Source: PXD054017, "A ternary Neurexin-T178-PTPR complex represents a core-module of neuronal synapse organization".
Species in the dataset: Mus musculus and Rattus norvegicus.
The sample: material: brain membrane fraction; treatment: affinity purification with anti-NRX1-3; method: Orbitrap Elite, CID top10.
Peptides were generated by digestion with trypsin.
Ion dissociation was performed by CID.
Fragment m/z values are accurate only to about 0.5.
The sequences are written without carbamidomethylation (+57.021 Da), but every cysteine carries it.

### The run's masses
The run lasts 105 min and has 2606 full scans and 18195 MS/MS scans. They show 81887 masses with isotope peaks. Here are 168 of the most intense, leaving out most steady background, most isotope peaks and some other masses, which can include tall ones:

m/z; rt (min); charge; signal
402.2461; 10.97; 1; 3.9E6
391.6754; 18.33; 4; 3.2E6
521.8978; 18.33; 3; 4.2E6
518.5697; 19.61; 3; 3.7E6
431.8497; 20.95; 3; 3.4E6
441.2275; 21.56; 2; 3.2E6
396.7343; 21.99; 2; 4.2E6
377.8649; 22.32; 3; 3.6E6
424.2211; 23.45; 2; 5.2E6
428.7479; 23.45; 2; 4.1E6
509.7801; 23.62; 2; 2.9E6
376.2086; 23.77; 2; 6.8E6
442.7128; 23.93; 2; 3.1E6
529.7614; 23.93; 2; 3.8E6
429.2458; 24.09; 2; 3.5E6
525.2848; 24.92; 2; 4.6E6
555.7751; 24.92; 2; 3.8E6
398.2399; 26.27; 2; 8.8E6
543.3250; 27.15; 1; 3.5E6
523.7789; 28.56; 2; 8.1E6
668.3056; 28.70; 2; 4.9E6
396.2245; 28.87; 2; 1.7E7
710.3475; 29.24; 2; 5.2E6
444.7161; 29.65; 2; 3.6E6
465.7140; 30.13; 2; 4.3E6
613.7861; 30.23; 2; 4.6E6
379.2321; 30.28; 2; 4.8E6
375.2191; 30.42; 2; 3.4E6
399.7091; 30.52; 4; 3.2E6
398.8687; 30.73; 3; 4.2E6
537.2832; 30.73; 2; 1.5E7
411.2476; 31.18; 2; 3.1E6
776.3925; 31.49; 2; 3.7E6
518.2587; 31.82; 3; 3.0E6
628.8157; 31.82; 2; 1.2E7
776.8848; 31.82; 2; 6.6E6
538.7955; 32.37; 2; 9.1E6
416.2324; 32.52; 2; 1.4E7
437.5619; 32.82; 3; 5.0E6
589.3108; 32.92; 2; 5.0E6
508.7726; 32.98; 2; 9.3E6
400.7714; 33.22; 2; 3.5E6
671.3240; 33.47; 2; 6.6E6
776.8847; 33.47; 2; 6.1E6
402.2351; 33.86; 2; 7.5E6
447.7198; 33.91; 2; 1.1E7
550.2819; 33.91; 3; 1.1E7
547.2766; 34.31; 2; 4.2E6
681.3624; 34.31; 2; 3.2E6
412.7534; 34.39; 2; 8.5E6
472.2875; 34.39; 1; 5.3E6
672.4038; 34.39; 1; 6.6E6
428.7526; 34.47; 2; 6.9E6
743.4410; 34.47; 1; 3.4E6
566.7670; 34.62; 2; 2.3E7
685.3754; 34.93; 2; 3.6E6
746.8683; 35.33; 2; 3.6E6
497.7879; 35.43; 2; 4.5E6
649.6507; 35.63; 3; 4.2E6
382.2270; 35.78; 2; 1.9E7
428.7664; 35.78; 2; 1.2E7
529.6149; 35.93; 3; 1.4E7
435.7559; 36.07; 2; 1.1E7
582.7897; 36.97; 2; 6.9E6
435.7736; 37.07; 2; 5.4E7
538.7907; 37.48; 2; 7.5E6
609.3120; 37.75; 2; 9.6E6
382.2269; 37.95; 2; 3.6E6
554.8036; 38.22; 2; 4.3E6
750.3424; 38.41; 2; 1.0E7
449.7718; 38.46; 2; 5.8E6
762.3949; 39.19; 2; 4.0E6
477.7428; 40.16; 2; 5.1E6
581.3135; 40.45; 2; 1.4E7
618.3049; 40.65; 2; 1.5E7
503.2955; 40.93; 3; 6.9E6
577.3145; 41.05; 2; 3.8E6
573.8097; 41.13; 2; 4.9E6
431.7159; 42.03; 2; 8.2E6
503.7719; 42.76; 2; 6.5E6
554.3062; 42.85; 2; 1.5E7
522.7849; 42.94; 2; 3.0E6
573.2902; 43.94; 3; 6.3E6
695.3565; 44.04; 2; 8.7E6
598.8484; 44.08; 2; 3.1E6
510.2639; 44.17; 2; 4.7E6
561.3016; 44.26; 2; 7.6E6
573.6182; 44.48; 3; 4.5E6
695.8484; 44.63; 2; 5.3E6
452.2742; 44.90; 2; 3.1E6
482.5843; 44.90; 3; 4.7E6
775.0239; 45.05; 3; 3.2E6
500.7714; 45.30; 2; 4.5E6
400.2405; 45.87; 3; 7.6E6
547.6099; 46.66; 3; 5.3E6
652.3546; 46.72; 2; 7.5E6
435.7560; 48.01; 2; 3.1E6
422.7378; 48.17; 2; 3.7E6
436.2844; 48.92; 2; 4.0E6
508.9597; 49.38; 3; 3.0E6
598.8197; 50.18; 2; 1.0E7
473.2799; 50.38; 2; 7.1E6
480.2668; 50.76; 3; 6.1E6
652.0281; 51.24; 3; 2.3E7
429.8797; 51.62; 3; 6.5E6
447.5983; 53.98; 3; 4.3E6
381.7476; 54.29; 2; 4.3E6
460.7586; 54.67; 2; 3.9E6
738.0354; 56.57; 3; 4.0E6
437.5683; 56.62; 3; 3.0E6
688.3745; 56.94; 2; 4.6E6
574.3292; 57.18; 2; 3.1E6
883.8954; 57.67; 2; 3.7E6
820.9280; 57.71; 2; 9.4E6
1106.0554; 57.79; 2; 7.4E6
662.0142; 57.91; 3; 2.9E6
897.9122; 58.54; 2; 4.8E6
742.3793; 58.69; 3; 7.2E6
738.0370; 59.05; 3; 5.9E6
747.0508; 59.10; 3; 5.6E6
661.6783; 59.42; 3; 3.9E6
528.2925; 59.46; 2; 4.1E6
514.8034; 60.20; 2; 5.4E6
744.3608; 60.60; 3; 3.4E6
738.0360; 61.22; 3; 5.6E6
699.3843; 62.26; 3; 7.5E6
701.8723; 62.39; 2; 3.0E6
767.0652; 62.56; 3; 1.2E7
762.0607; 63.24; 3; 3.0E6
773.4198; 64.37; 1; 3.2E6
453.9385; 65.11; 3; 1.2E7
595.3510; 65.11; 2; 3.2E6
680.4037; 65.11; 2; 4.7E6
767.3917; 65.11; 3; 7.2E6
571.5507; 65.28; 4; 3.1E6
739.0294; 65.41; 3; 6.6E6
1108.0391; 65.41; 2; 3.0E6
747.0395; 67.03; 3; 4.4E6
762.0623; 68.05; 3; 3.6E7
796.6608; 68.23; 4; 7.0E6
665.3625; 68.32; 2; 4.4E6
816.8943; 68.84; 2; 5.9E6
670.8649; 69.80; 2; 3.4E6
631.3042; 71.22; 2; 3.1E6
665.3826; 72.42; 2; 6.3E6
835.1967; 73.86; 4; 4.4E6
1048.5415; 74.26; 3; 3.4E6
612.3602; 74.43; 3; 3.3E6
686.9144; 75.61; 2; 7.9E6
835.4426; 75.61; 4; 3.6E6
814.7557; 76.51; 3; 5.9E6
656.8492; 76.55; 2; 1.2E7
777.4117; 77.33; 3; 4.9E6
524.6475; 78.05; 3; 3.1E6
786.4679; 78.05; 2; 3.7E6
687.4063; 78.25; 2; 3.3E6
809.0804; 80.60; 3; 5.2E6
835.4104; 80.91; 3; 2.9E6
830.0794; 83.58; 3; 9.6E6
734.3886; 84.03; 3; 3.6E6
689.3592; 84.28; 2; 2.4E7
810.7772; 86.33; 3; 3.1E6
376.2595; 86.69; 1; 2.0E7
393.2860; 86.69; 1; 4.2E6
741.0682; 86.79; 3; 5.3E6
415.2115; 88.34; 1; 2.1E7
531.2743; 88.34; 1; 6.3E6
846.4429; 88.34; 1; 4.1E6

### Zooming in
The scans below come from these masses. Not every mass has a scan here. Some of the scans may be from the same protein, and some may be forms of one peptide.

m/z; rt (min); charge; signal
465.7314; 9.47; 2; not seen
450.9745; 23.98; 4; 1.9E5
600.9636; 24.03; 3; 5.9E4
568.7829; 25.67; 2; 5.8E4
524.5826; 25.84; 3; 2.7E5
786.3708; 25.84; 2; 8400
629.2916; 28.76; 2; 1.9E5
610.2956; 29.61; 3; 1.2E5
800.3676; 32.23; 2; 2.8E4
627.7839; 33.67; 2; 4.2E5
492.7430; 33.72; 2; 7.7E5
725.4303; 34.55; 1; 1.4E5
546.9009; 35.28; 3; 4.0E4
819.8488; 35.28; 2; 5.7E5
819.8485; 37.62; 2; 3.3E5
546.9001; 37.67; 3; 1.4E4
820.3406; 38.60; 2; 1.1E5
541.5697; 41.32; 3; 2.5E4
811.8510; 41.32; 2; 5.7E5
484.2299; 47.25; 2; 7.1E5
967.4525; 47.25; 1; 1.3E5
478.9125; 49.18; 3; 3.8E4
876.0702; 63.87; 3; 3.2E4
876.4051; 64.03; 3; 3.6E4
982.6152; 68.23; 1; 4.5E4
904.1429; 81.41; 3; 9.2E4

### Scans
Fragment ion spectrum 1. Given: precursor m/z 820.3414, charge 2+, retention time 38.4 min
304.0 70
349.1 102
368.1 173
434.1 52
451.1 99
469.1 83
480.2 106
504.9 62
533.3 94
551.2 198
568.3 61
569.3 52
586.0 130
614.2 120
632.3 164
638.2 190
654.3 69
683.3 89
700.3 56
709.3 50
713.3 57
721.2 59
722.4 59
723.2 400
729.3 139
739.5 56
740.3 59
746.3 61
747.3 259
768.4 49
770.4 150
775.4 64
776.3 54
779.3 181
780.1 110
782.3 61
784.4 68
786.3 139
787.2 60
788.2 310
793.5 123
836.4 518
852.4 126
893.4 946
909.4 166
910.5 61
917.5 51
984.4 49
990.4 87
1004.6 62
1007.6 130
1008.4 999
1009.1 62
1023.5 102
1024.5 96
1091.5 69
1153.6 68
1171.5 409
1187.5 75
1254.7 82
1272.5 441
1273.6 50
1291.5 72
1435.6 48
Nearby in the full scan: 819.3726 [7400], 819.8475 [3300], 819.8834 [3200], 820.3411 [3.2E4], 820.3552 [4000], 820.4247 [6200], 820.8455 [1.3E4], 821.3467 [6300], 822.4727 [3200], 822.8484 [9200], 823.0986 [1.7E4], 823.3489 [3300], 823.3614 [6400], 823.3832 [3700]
Proposed peptide: M[Oxidation]GYTYN[Deamidated]GPTSAMSSR, probability 99%
Fragment ions: 349.1 [y3]; 368.1 [b3]; 451.1 [b4-H2O]; 469.1 [b4]; 480.2 [y4]; 504.9 [y10++]; 533.3 [y5-H2O]; 551.2 [y5]; 614.2 [b5-H2O]; 632.3 [b5]; 638.2 [y6]; 709.3 [y13-H2O++]; 722.4 [y7-NH3]; 729.3 [b6-H2O]; 739.5 [y7]; 747.3 [b6]; 786.3 [b7-H2O]; 836.4 [y8]; 893.4 [y9]; 984.4 [b9-H2O]; 990.4 [y10-H2O]; 1008.4 [y10]; 1171.5 [y11]; 1272.5 [y12]; 1291.5 [b12]; 1435.6 [y13]

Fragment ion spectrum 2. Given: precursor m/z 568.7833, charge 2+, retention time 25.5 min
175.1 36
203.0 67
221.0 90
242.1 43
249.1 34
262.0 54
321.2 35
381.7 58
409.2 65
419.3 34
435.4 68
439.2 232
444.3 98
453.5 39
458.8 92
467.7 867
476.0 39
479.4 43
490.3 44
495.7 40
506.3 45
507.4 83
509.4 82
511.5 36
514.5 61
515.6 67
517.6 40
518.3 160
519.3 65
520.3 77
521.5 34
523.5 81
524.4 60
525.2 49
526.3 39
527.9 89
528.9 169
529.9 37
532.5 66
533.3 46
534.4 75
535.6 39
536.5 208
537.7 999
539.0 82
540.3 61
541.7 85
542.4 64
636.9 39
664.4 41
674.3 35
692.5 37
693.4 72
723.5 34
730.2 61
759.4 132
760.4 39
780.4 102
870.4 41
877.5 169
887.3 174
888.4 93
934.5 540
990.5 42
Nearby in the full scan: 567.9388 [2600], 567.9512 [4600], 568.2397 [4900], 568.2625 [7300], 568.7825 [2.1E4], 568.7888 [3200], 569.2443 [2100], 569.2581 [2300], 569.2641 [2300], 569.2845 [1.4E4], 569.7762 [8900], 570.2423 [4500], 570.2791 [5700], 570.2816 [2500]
Proposed peptide: TTGPSK[Formyl]QFDK, probability 80%; TTGPS[Formyl]KQFDK, probability 10%
Same sequence; the site is what is uncertain.
Fragment ions (first sequence): 175.1 [a2]; 242.1 [b3-H2O]; 409.2 [y3]; 439.2 [y7++]; 444.3 [b5]; 458.8 [y8-H2O++]; 467.7 [y8++]; 509.4 [y9-H2O++]; 518.3 [y9++]; 520.3 [y4-NH3]; 693.4 [y5]; 780.4 [y6]; 877.5 [y7]; 934.5 [y8]; 990.5 [b9]

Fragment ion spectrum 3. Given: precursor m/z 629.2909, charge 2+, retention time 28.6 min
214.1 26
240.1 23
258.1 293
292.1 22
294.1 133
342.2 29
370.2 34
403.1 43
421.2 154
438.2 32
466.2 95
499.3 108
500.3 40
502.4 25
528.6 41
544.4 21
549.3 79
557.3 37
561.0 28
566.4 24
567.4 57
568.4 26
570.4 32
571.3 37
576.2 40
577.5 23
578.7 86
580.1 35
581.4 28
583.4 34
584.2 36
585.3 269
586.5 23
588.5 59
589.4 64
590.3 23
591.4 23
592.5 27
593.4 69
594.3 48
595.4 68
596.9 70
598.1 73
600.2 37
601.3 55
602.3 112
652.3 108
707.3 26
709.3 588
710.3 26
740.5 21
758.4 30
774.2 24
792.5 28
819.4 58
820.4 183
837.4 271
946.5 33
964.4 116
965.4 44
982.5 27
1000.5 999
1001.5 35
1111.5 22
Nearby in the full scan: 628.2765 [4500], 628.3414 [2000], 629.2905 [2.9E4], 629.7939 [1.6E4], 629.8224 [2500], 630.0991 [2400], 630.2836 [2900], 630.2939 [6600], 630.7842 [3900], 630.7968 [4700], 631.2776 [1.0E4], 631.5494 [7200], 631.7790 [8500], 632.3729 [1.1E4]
Proposed peptide: TK[Formyl]YQGGEGDFK, probability 90%
Fragment ions: 240.1 [b2-H2O]; 258.1 [b2]; 294.1 [y2]; 403.1 [b3-H2O]; 421.2 [b3]; 466.2 [y4]; 549.3 [b4]; 578.7 [y10++]; 652.3 [y6]; 709.3 [y7]; 710.3 [y7 M+1]; 774.2 [b7-H2O]; 792.5 [b7]; 819.4 [y8-H2O]; 820.4 [y8-NH3]; 837.4 [y8]; 946.5 [b9-H2O]; 964.4 [b9]; 965.4 [b9 M+1]; 1000.5 [y9]; 1001.5 [y9 M+1]; 1111.5 [b10]

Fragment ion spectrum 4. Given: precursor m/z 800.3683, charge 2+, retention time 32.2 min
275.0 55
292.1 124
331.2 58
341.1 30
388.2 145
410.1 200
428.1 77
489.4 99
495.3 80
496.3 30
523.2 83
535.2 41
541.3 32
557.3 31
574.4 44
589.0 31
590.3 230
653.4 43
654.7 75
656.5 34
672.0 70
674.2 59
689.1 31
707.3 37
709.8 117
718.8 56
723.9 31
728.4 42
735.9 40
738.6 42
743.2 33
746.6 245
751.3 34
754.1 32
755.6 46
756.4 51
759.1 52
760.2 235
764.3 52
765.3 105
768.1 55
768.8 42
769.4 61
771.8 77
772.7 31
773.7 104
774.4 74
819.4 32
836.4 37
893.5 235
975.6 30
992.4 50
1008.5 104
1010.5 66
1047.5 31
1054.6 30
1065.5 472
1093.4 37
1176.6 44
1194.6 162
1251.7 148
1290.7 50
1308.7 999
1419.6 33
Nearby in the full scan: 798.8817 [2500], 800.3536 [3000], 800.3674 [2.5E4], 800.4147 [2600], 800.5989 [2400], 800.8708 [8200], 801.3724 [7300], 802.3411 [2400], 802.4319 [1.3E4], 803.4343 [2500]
Proposed peptide: YQGGEGDFK[Formyl]TTGPSK, probability 90%
Fragment ions: 292.1 [b2]; 388.2 [y4 or b4-H2O]; 489.4 [y5]; 535.2 [b5]; 574.4 [b6-H2O]; 590.3 [y6]; 707.3 [b7]; 709.8 [y14-H2O++]; 728.4 [y7-H2O]; 746.6 [y7]; 836.4 [b8-H2O]; 893.5 [y8]; 992.4 [b9-H2O]; 1008.5 [y9]; 1010.5 [b9]; 1047.5 [y10-H2O]; 1065.5 [y10]; 1093.4 [b10-H2O]; 1176.6 [y11-H2O]; 1194.6 [y11]; 1251.7 [y12]; 1290.7 [y13-H2O]; 1308.7 [y13]; 1419.6 [y14-NH3]

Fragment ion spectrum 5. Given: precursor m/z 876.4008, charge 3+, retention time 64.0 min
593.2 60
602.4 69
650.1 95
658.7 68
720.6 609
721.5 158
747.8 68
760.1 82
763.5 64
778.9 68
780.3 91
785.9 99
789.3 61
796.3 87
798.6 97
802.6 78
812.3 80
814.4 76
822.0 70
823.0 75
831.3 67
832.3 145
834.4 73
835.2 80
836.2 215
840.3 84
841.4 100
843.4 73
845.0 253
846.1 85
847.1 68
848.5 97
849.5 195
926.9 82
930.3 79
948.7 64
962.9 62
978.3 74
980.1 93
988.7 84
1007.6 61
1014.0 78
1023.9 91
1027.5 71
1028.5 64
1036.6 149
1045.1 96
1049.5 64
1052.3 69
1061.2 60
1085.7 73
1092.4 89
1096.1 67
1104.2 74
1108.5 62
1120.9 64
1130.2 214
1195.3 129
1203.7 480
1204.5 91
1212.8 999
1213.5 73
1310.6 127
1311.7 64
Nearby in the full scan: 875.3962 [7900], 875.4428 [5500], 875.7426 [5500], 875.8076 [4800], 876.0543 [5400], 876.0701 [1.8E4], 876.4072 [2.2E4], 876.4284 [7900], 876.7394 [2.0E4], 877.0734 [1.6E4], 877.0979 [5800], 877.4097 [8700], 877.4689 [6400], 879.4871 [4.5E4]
Proposed peptide: ESKQN[Deamidated]EMNELISDSGQNAITSFPS, probability 20%; ESKQNEMN[Deamidated]ELISDSGQNAITSFPS, probability 15%; ESKQ[Deamidated]NEMNELISDSGQNAITSFPS, probability 5%; ESKQNEMNELISDSGQN[Deamidated]AITSFPS, probability 5%; anything else, probability 55%
Same sequence; the site is what is uncertain.
Fragment ions (first sequence): 831.3 [b7-NH3]; 832.3 [b15++]; 836.2 [y8]; 848.5 [b7]; 980.1 [b18-H2O++]; 1036.6 [b19-H2O++]; 1096.1 [b20++]; 1108.5 [y11]; 1204.5 [b10]; 1212.8 [b22++]; 1310.6 [y13]; 1311.7 [y13 M+1]

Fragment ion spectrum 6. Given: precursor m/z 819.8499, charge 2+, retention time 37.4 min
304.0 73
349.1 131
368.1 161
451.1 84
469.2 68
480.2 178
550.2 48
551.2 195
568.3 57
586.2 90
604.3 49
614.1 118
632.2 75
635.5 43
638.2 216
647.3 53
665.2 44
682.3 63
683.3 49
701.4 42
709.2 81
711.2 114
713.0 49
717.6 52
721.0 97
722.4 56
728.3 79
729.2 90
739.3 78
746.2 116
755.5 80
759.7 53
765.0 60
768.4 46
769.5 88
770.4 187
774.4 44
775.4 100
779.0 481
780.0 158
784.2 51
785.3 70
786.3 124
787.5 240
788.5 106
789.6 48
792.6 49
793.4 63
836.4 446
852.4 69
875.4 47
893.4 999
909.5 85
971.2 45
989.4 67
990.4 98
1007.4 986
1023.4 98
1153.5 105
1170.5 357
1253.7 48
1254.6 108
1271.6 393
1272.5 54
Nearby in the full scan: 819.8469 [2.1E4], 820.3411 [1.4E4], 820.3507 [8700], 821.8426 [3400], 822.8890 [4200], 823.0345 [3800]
Against scan 1, the neutral mass is about 0.98 Da lighter. Shared peaks include scan 1's b5, y3, y4, y5, y6, y7, y8 and y9.
Proposed peptide: M[Oxidation]GYTYNGPTSAMSSR, probability 99%
Fragment ions: 349.1 [y3]; 368.1 [b3]; 451.1 [b4-H2O]; 469.2 [b4]; 480.2 [y4]; 551.2 [y5]; 604.3 [a5]; 614.1 [b5-H2O]; 632.2 [b5]; 638.2 [y6]; 728.3 [b6-H2O]; 729.2 [b6-NH3]; 739.3 [y7]; 746.2 [b6]; 785.3 [b7-H2O]; 786.3 [b7-NH3]; 836.4 [y8]; 875.4 [y9-H2O]; 893.4 [y9]; 989.4 [y10-H2O]; 990.4 [y10-NH3]; 1007.4 [y10]; 1153.5 [y11-NH3]; 1170.5 [y11]; 1254.6 [y12-NH3]; 1271.6 [y12]

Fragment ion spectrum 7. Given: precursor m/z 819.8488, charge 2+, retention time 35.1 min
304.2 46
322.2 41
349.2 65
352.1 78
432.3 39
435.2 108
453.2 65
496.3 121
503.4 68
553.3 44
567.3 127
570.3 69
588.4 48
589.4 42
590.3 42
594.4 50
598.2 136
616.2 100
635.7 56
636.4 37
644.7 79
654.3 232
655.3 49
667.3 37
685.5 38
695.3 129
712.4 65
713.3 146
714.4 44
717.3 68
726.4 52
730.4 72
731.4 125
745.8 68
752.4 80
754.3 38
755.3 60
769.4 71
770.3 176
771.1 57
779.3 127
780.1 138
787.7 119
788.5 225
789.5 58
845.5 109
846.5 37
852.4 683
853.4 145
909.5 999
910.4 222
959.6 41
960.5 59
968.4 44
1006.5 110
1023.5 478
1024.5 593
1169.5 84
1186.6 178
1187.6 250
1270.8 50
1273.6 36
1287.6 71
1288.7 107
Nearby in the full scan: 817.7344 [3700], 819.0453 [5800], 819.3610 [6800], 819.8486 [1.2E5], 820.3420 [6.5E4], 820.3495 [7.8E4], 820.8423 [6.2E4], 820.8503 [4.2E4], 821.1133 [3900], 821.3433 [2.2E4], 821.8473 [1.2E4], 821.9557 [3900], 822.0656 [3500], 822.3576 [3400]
Proposed peptide: MGYTYNGPTSAM[Oxidation]SSR, probability 99%
Fragment ions: 349.2 [y3]; 352.1 [b3]; 435.2 [b4-H2O]; 453.2 [b4]; 496.3 [y4]; 567.3 [y5]; 588.4 [a5]; 598.2 [b5-H2O]; 616.2 [b5]; 636.4 [y6-H2O]; 654.3 [y6]; 655.3 [y6 M+1]; 712.4 [b6-H2O]; 713.3 [b6-NH3]; 714.4 [b6-NH3 M+1]; 730.4 [b6]; 754.3 [y14++]; 769.4 [b7-H2O]; 770.3 [b7-NH3]; 852.4 [y8]; 853.4 [y8 M+1]; 909.5 [y9]; 910.4 [y9 M+1]; 968.4 [b9-NH3]; 1006.5 [y10-NH3]; 1023.5 [y10]; 1169.5 [y11-NH3]; 1186.6 [y11]; 1273.6 [b12-NH3]; 1287.6 [y12]

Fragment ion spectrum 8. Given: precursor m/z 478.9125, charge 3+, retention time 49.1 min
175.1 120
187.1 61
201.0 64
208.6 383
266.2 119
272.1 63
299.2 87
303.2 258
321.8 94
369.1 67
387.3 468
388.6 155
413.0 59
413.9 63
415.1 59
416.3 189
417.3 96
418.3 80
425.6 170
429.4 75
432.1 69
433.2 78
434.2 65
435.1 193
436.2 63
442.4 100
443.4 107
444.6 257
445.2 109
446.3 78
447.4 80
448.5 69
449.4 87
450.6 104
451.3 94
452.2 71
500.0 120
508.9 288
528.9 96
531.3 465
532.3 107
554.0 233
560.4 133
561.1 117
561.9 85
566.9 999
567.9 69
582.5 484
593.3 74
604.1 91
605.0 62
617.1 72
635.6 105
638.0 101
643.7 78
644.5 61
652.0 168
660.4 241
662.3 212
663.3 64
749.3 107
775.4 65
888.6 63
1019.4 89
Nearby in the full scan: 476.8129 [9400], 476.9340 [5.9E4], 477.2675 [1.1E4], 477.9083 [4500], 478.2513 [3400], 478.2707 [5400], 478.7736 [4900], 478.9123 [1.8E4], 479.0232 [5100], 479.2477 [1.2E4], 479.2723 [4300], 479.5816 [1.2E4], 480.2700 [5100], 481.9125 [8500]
Proposed peptide: [Formyl]-NEFKDLEDIKR, probability 85%; anything else, probability 15%
Fragment ions: 175.1 [y1]; 208.6 [y3++]; 266.2 [y4++]; 272.1 [b2]; 303.2 [y2]; 321.8 [y5-H2O++]; 387.3 [y6++]; 388.6 [y9+++ or b6++]; 416.3 [y3]; 445.2 [y7++]; 500.0 [y8-H2O++]; 508.9 [y8++]; 531.3 [y4]; 532.3 [y4 M+1]; 566.9 [b9++]; 582.5 [y9++]; 660.4 [y5]; 662.3 [b5]; 663.3 [b5 M+1]; 775.4 [b6]; 888.6 [y7]; 1019.4 [b8]

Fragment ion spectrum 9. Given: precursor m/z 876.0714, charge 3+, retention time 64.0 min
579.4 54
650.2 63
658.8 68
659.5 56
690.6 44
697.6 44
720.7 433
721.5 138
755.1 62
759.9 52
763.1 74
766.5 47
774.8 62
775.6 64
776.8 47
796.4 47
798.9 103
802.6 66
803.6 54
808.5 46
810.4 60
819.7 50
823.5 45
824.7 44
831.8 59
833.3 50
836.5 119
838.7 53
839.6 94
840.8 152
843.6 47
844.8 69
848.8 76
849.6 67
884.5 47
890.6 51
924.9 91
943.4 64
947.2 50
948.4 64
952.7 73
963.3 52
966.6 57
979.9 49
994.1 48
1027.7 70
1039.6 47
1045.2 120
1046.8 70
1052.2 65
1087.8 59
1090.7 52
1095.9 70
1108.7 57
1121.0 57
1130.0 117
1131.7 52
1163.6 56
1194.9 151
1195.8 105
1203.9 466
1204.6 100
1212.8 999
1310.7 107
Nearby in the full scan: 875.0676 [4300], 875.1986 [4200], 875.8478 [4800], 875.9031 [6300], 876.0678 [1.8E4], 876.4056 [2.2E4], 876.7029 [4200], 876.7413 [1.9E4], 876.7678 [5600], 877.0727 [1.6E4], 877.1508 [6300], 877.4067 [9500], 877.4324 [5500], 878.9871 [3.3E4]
Proposed peptide: ESKQNEMNELISDSGQNAITSFPS, probability 90%
Fragment ions: 836.5 [y8]; 1045.2 [b19++]; 1108.7 [y11]; 1130.0 [b21-H2O++]; 1203.9 [b22-H2O++ or b10]; 1212.8 [b22++]; 1310.7 [y13]

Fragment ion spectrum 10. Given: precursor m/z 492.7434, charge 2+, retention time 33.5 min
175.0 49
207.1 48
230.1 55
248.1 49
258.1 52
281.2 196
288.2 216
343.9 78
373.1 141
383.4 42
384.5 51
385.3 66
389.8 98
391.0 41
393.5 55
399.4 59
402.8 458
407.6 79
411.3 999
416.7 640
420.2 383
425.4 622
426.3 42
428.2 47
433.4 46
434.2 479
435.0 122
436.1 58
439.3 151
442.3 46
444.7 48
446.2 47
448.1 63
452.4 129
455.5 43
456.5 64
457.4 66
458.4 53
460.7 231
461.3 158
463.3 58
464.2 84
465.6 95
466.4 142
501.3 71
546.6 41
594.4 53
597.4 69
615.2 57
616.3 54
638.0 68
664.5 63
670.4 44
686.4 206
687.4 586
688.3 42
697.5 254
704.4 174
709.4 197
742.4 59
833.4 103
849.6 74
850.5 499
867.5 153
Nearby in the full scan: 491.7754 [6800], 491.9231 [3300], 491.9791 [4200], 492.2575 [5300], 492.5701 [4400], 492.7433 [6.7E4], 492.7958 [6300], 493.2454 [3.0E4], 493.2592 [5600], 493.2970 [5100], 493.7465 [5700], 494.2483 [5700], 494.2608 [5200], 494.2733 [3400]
Proposed peptide: QFDKNAYV, probability 98%
Fragment ions: 248.1 [a2]; 258.1 [b2-H2O]; 281.2 [y2]; 373.1 [b3-H2O]; 434.2 [b7++]; 466.4 [y4]; 501.3 [b4-H2O]; 594.4 [y5]; 615.2 [b5-H2O]; 686.4 [b6-H2O]; 687.4 [b6-NH3]; 688.3 [b6-NH3 M+1]; 704.4 [b6]; 709.4 [y6]; 850.5 [b7-NH3]; 867.5 [b7]

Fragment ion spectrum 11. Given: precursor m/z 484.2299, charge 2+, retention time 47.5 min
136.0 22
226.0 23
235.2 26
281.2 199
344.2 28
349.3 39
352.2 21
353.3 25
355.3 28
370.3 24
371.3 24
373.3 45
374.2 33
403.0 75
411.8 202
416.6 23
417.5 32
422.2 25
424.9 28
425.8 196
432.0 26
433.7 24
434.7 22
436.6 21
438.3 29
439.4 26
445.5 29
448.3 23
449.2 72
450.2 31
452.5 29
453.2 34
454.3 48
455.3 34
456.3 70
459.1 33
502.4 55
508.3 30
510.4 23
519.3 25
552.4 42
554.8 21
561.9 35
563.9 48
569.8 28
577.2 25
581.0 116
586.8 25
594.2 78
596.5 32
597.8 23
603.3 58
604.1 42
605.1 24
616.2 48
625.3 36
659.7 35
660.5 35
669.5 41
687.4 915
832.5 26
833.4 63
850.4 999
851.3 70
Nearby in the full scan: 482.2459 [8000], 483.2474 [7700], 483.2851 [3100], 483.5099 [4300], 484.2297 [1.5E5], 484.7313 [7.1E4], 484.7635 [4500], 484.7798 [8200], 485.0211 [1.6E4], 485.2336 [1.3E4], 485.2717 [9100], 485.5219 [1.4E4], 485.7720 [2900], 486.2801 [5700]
Compared with scan 10, the neutral mass is about 17.03 Da lighter. The peaks in common include scan 10's y2. Moved by the same mass, divided by the ion's charge: scan 10's b6 to 687.4, b7 to 850.4, b7++ to 425.8.
Proposed peptide: [Gln->pyro-Glu]-QFDKNAYV, probability 99%
Fragment ions: 281.2 [y2]; 352.2 [y3]; 425.8 [b7++]; 449.2 [y4-NH3]; 616.2 [b5]; 687.4 [b6]; 833.4 [b7-NH3]; 850.4 [b7]; 851.3 [b7 M+1]

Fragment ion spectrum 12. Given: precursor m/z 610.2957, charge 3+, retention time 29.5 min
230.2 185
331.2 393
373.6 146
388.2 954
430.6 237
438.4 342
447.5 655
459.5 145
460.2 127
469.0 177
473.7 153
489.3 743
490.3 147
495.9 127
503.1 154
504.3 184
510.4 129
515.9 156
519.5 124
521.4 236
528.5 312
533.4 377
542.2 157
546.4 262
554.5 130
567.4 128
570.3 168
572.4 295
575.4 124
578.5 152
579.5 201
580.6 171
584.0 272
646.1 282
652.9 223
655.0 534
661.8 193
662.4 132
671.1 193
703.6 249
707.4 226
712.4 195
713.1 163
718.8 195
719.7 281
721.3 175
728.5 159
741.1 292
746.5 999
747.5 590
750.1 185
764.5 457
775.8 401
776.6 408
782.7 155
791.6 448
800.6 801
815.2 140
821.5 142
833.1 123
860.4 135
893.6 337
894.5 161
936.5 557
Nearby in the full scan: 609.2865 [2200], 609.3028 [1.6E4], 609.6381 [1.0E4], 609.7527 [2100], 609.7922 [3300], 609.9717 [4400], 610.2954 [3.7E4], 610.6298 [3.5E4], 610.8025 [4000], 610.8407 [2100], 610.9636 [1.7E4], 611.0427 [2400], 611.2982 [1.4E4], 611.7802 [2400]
Compared with scan 4, this peptide measures about 229.14 Da heavier. Recurring here: scan 4's y5, y7 and y8. Shifted by that mass: that scan's b2 to 521.4 (b4 here), b5 to 764.5 (b7 here), b7 to 936.5 (b9 here).
Proposed peptide: TKYQGGEGDFK[Formyl]TTGPSK, probability 70%; TKYQGGEGDFKT[Formyl]TGPSK, probability 15%; anything else, probability 15%
Same sequence; the site is what is uncertain.
Fragment ions (first sequence): 230.2 [b2]; 331.2 [y3]; 388.2 [y4]; 447.5 [y8++]; 469.0 [b9++]; 489.3 [y5]; 490.3 [y5 M+1]; 504.3 [b4-NH3]; 521.4 [b4]; 533.4 [y10++]; 542.2 [b10++]; 655.0 [y13++]; 671.1 [b12++]; 718.8 [y14++]; 728.5 [y7-H2O]; 741.1 [b14-H2O++]; 746.5 [y7]; 747.5 [y7 M+1]; 750.1 [b14++]; 764.5 [b7]; 800.6 [y15++]; 821.5 [b8]; 833.1 [b16-H2O++]; 893.6 [y8]; 894.5 [y8 M+1]; 936.5 [b9]

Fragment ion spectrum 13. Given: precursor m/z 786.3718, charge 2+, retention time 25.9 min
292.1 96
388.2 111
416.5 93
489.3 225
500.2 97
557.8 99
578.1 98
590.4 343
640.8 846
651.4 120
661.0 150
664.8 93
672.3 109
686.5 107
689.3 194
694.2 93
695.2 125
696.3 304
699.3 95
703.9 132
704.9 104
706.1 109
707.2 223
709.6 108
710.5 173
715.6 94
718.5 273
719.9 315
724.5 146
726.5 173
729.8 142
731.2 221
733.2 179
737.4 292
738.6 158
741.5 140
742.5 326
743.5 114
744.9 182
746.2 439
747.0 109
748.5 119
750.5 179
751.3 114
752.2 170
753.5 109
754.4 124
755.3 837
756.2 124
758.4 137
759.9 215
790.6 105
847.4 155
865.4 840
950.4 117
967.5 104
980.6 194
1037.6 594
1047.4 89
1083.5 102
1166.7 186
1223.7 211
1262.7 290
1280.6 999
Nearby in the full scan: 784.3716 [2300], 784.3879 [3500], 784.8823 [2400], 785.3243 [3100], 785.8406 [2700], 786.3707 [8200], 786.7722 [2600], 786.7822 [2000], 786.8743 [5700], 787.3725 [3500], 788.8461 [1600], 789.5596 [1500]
Compared with scan 4, the neutral mass is about 27.99 Da lighter. The peaks in common include that scan's b2, b7, y5 and y6. Shifted by that mass: that scan's y7 to 718.5, y8 to 865.4, y9 to 980.6, y10 to 1037.6, y11 to 1166.7.
Proposed peptide: YQGGEGDFKTTGPSK, probability 99%
Fragment ions: 292.1 [b2]; 388.2 [b4-H2O or y4]; 489.3 [y5]; 590.4 [y6]; 640.8 [y13++]; 689.3 [b7-H2O]; 707.2 [b7]; 718.5 [y7]; 865.4 [y8]; 980.6 [y9]; 1037.6 [y10]; 1083.5 [b10]; 1166.7 [y11]; 1223.7 [y12]; 1262.7 [y13-H2O]; 1280.6 [y13]

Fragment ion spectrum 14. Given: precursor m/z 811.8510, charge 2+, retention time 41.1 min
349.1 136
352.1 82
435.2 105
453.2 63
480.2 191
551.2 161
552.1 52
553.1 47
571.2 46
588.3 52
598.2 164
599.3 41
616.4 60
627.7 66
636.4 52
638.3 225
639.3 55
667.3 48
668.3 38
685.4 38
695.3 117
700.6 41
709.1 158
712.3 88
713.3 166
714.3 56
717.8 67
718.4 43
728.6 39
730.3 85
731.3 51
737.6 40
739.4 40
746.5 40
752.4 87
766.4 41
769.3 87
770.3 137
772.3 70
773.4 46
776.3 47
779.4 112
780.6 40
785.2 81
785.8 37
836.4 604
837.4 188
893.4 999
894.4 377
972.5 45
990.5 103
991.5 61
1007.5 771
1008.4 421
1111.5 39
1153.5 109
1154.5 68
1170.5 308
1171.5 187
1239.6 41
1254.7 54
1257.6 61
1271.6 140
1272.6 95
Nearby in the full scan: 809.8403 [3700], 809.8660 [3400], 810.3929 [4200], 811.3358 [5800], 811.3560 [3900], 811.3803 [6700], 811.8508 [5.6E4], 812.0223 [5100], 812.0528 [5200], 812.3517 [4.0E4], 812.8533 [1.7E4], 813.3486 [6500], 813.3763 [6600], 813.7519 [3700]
Compared with scan 7, the neutral mass is about 16.00 Da lighter. The peaks in common include that scan's b3, b4, b5, b6 and y3. Moved by the same mass: scan 7's y4 to 480.2, y5 to 551.2, y6 to 638.3, y8 to 836.4, y9 to 893.4.
Proposed peptide: MGYTYNGPTSAMSSR, probability 99%
Fragment ions: 349.1 [y3]; 352.1 [b3]; 435.2 [b4-H2O]; 453.2 [b4]; 480.2 [y4]; 551.2 [y5]; 552.1 [y5 M+1]; 588.3 [a5]; 598.2 [b5-H2O]; 599.3 [b5-H2O M+1]; 616.4 [b5]; 636.4 [y12++]; 638.3 [y6]; 639.3 [y6 M+1]; 712.3 [b6-H2O]; 713.3 [b6-NH3]; 714.3 [b6-NH3 M+1]; 717.8 [y13++]; 730.3 [b6]; 731.3 [b6 M+1]; 739.4 [y7]; 746.5 [y14++]; 769.3 [b7-H2O]; 770.3 [b7-NH3]; 836.4 [y8]; 837.4 [y8 M+1]; 893.4 [y9]; 894.4 [y9 M+1]; 990.5 [y10-NH3]; 991.5 [y10-NH3 M+1]; 1007.5 [y10]; 1008.4 [y10 M+1]; 1153.5 [y11-NH3]; 1154.5 [y11-NH3 M+1]; 1170.5 [y11]; 1171.5 [y11 M+1]; 1257.6 [b12-NH3]; 1271.6 [y12]; 1272.6 [y12 M+1]

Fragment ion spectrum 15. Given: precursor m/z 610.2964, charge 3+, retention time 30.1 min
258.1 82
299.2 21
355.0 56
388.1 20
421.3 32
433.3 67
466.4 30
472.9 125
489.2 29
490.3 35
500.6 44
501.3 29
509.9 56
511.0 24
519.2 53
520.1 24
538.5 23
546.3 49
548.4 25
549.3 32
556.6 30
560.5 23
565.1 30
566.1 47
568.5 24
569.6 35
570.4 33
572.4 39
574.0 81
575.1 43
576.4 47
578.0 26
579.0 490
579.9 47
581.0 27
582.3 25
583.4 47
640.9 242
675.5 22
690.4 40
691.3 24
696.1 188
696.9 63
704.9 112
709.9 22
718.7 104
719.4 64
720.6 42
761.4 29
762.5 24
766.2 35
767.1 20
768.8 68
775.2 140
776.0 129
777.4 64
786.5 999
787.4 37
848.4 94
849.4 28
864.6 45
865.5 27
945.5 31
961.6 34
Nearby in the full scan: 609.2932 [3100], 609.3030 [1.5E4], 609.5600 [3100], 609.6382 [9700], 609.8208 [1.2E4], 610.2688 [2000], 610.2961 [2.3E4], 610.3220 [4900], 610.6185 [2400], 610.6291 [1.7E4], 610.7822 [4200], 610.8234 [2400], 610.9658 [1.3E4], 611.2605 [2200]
Proposed peptide: TK[Formyl]YQGGEGDFKTTGPSK, probability 40%; [Formyl]-TKYQGGEGDFKTTGPSK, probability 35%; T[Formyl]KYQGGEGDFKTTGPSK, probability 10%
Same sequence; the site is what is uncertain.
Fragment ions (first sequence): 258.1 [b2]; 388.1 [y4]; 421.3 [b3]; 433.3 [y8++]; 489.2 [y5]; 549.3 [b4]; 640.9 [y13++]; 696.1 [y14-H2O++ or y14-NH3++]; 704.9 [y14++]; 718.7 [y7]; 775.2 [b7-NH3]; 786.5 [y15++]; 848.4 [y8-NH3]

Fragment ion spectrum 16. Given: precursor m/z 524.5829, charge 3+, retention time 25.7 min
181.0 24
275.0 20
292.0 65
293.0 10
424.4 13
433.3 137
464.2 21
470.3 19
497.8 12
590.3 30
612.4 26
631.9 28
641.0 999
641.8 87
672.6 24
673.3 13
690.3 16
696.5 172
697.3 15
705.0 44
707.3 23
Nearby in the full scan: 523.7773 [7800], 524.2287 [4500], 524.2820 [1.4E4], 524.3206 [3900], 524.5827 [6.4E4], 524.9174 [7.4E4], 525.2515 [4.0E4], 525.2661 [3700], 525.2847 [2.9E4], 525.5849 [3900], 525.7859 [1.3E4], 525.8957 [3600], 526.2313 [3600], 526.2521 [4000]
The same neutral mass as scan 13, in a different charge state and at about the same time. Shared peaks include scan 13's b2, b7, y6 and y13++.
Proposed peptide: YQGGEGDFKTTGPSK, probability 90%
Fragment ions: 275.0 [b2-NH3]; 292.0 [b2]; 433.3 [y8++]; 590.3 [y6]; 631.9 [y13-H2O++]; 641.0 [y13++]; 707.3 [b7]

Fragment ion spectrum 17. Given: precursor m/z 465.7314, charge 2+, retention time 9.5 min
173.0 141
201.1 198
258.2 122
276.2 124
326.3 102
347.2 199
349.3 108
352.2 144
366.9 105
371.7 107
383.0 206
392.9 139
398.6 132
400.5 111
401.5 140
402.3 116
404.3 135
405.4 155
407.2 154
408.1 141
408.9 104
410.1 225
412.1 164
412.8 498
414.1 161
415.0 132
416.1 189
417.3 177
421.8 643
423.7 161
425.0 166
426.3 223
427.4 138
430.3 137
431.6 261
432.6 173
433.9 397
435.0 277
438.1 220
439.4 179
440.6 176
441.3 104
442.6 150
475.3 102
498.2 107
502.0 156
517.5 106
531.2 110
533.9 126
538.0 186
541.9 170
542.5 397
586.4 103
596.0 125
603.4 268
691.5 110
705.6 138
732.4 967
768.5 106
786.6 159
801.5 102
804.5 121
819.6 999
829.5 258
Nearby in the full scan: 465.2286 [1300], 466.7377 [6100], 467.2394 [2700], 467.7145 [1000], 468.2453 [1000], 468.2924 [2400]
Proposed peptide: not identified

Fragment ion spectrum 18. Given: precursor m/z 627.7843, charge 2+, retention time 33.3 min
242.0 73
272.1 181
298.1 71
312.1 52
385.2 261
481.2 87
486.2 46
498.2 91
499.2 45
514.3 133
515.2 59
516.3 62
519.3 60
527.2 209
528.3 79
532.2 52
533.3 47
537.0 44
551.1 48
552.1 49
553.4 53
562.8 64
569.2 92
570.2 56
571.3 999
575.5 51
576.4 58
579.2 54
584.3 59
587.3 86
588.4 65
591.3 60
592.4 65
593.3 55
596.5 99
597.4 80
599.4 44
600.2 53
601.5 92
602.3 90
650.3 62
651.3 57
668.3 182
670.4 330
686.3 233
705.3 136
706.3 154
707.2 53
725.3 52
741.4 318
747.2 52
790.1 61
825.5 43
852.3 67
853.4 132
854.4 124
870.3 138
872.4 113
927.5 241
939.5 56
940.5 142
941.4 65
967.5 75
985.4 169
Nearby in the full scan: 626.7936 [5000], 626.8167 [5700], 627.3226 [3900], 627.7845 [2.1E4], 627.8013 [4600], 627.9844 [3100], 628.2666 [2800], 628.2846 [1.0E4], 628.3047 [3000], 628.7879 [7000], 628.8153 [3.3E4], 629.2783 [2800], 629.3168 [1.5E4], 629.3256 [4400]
Proposed peptide: not identified

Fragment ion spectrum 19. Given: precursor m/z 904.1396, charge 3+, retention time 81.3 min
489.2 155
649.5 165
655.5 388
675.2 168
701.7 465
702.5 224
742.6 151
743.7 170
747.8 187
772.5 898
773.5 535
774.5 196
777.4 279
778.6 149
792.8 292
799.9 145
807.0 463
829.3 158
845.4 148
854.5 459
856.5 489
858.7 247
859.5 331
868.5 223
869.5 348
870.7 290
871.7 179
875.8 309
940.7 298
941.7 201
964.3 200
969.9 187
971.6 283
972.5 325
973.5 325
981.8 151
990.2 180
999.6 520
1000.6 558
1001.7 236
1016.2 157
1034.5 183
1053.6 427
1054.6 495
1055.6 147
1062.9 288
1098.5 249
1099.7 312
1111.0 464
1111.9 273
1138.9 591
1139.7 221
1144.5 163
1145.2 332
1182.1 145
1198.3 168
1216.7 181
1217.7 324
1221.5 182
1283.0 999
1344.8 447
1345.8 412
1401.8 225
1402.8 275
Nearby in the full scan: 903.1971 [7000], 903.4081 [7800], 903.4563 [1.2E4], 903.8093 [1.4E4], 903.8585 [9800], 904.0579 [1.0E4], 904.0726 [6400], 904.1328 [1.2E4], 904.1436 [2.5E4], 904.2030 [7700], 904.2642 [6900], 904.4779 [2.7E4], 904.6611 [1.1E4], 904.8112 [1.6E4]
Proposed peptide: FPQYLQYLYQ[Deamidated]GPIVLNPWDQVK, probability 65%; FPQYLQ[Deamidated]YLYQGPIVLNPWDQVK, probability 10%; anything else, probability 25%
Same sequence; the site is what is uncertain.
Fragment ions (first sequence): 649.5 [b5]; 772.5 [y6]; 773.5 [y6 M+1]; 777.4 [b6]; 778.6 [b6 M+1]; 807.0 [b13++]; 856.5 [b14++]; 868.5 [y7-H2O]; 940.7 [b7]; 941.7 [b7 M+1]; 999.6 [y8]; 1053.6 [b8]; 1216.7 [b9]; 1283.0 [b21++]; 1402.8 [b11]

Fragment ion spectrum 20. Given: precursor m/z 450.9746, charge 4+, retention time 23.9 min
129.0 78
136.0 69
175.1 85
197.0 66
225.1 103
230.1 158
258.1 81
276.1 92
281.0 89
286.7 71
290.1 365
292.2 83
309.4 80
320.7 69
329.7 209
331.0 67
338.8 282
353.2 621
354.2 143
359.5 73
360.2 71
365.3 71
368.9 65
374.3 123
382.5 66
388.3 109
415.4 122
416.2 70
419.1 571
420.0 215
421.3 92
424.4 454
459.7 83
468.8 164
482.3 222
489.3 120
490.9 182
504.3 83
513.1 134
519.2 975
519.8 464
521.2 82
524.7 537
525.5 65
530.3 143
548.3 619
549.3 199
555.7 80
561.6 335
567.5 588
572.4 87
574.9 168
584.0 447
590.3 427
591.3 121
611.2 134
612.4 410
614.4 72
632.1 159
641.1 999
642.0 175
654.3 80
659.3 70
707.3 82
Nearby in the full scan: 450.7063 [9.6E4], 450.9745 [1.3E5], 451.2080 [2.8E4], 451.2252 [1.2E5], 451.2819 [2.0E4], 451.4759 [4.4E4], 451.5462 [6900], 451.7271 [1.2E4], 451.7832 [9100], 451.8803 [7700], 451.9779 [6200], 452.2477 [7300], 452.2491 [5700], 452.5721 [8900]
Relative to scan 13, this peptide measures about 229.14 Da heavier. The peaks in common include that scan's y5, y6 and y13++. Shifted by that mass: scan 13's b2 to 521.2 (b4 here).
Proposed peptide: TKYQGGEGDFKTTGPSK, probability 99%
Fragment ions: 129.0 [y1-H2O]; 136.0 [immonium Y]; 197.0 [b3++]; 230.1 [b2]; 290.1 [b5++]; 365.3 [a3]; 388.3 [y4]; 468.8 [b9++]; 489.3 [y5]; 490.9 [y9++]; 504.3 [b4-NH3]; 519.2 [y10++]; 521.2 [b4]; 524.7 [y15+++]; 567.5 [y16+++]; 572.4 [y6-H2O]; 584.0 [y11++]; 590.3 [y6]; 591.3 [y6 M+1]; 612.4 [y12++]; 641.1 [y13++]; 707.3 [b13++]

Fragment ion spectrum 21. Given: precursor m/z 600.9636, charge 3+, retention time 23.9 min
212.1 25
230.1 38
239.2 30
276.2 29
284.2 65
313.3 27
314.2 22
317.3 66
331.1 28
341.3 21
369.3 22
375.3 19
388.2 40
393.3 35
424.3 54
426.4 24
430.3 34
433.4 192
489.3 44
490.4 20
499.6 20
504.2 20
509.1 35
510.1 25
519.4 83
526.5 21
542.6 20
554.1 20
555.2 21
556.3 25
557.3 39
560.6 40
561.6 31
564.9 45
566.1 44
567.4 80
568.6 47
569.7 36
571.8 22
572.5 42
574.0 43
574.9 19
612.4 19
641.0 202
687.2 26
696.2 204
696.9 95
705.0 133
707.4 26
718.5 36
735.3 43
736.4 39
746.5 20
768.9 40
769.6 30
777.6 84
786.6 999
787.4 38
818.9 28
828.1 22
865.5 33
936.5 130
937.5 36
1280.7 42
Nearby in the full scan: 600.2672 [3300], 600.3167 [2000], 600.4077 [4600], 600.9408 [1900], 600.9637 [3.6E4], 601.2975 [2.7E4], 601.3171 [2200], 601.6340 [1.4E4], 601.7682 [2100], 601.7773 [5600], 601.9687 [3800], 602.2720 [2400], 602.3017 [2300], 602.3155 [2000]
The same neutral mass as scan 20, at another charge and at about the same time. The peaks in common include that scan's b2, b13++, y4, y5, y10++, y13++ and y16+++.
Proposed peptide: TKYQGGEGDFKTTGPSK, probability 99%
Fragment ions: 230.1 [b2]; 313.3 [y3-H2O]; 388.2 [y4]; 393.3 [b3]; 433.4 [y8++]; 489.3 [y5]; 504.2 [b4-NH3]; 519.4 [y10++]; 567.4 [y16+++]; 641.0 [y13++]; 696.2 [y14-H2O++ or y14-NH3++]; 705.0 [y14++]; 707.4 [b13++]; 718.5 [y7]; 777.6 [y15-H2O++]; 786.6 [y15++]; 828.1 [b16++]; 865.5 [y8]; 936.5 [b9]; 937.5 [b9 M+1]; 1280.7 [y13]

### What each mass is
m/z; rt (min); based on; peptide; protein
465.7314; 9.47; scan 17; unlabelled; -
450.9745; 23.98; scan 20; TKYQGGEGDFKTTGPSK; Cldn10
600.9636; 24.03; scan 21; TKYQGGEGDFKTTGPSK; Cldn10
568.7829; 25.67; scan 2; TTGPSK[Formyl]QFDK (site uncertain); Cldn10
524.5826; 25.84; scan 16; YQGGEGDFKTTGPSK; Cldn10
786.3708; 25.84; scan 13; YQGGEGDFKTTGPSK; Cldn10
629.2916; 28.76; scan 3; TK[Formyl]YQGGEGDFK; Cldn10
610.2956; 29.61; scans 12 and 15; TKYQGGEGDFK[Formyl]TTGPSK (site uncertain); Cldn10
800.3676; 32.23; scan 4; YQGGEGDFK[Formyl]TTGPSK; Cldn10
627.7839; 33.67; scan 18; unlabelled; -
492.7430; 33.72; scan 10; QFDKNAYV; Cldn10
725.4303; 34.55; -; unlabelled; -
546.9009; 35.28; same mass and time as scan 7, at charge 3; MGYTYNGPTSAM[Oxidation]SSR; Cldn10
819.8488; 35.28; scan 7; MGYTYNGPTSAM[Oxidation]SSR; Cldn10
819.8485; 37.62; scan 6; M[Oxidation]GYTYNGPTSAMSSR; Cldn10
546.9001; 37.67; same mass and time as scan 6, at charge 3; M[Oxidation]GYTYNGPTSAMSSR; Cldn10
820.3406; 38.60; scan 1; M[Oxidation]GYTYN[Deamidated]GPTSAMSSR; Cldn10
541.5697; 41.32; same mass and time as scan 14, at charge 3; MGYTYNGPTSAMSSR; Cldn10
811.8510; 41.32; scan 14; MGYTYNGPTSAMSSR; Cldn10
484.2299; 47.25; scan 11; [Gln->pyro-Glu]-QFDKNAYV; Cldn10
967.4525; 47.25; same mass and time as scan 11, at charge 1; [Gln->pyro-Glu]-QFDKNAYV; Cldn10
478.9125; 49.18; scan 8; [Formyl]-NEFKDLEDIKR; Gjb6
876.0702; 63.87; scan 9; ESKQNEMNELISDSGQNAITSFPS; Gjb6
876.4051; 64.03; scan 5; ESKQN[Deamidated]EMNELISDSGQNAITSFPS (only a guess); Gjb6, if the peptide is right
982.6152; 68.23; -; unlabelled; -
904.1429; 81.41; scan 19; FPQYLQYLYQ[Deamidated]GPIVLNPWDQVK (uncertain); CSN1S2 of Bos taurus, a contaminant, if the peptide is right

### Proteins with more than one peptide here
- Scans 1, 2, 3, 4, 6, 7, 10, 11, 12, 13, 14, 15, 16, 20 and 21: 6 peptides of Claudin-10 (Cldn10, Q9Z0S6). These scans cover residues 192-231 of its 231 residues.
- Scans 8 and 9: 2 peptides of Gap junction beta-6 protein (Gjb6, P70689). These scans cover residues 113-123 and 238-261 of its 261 residues. Scan 5 may belong here too.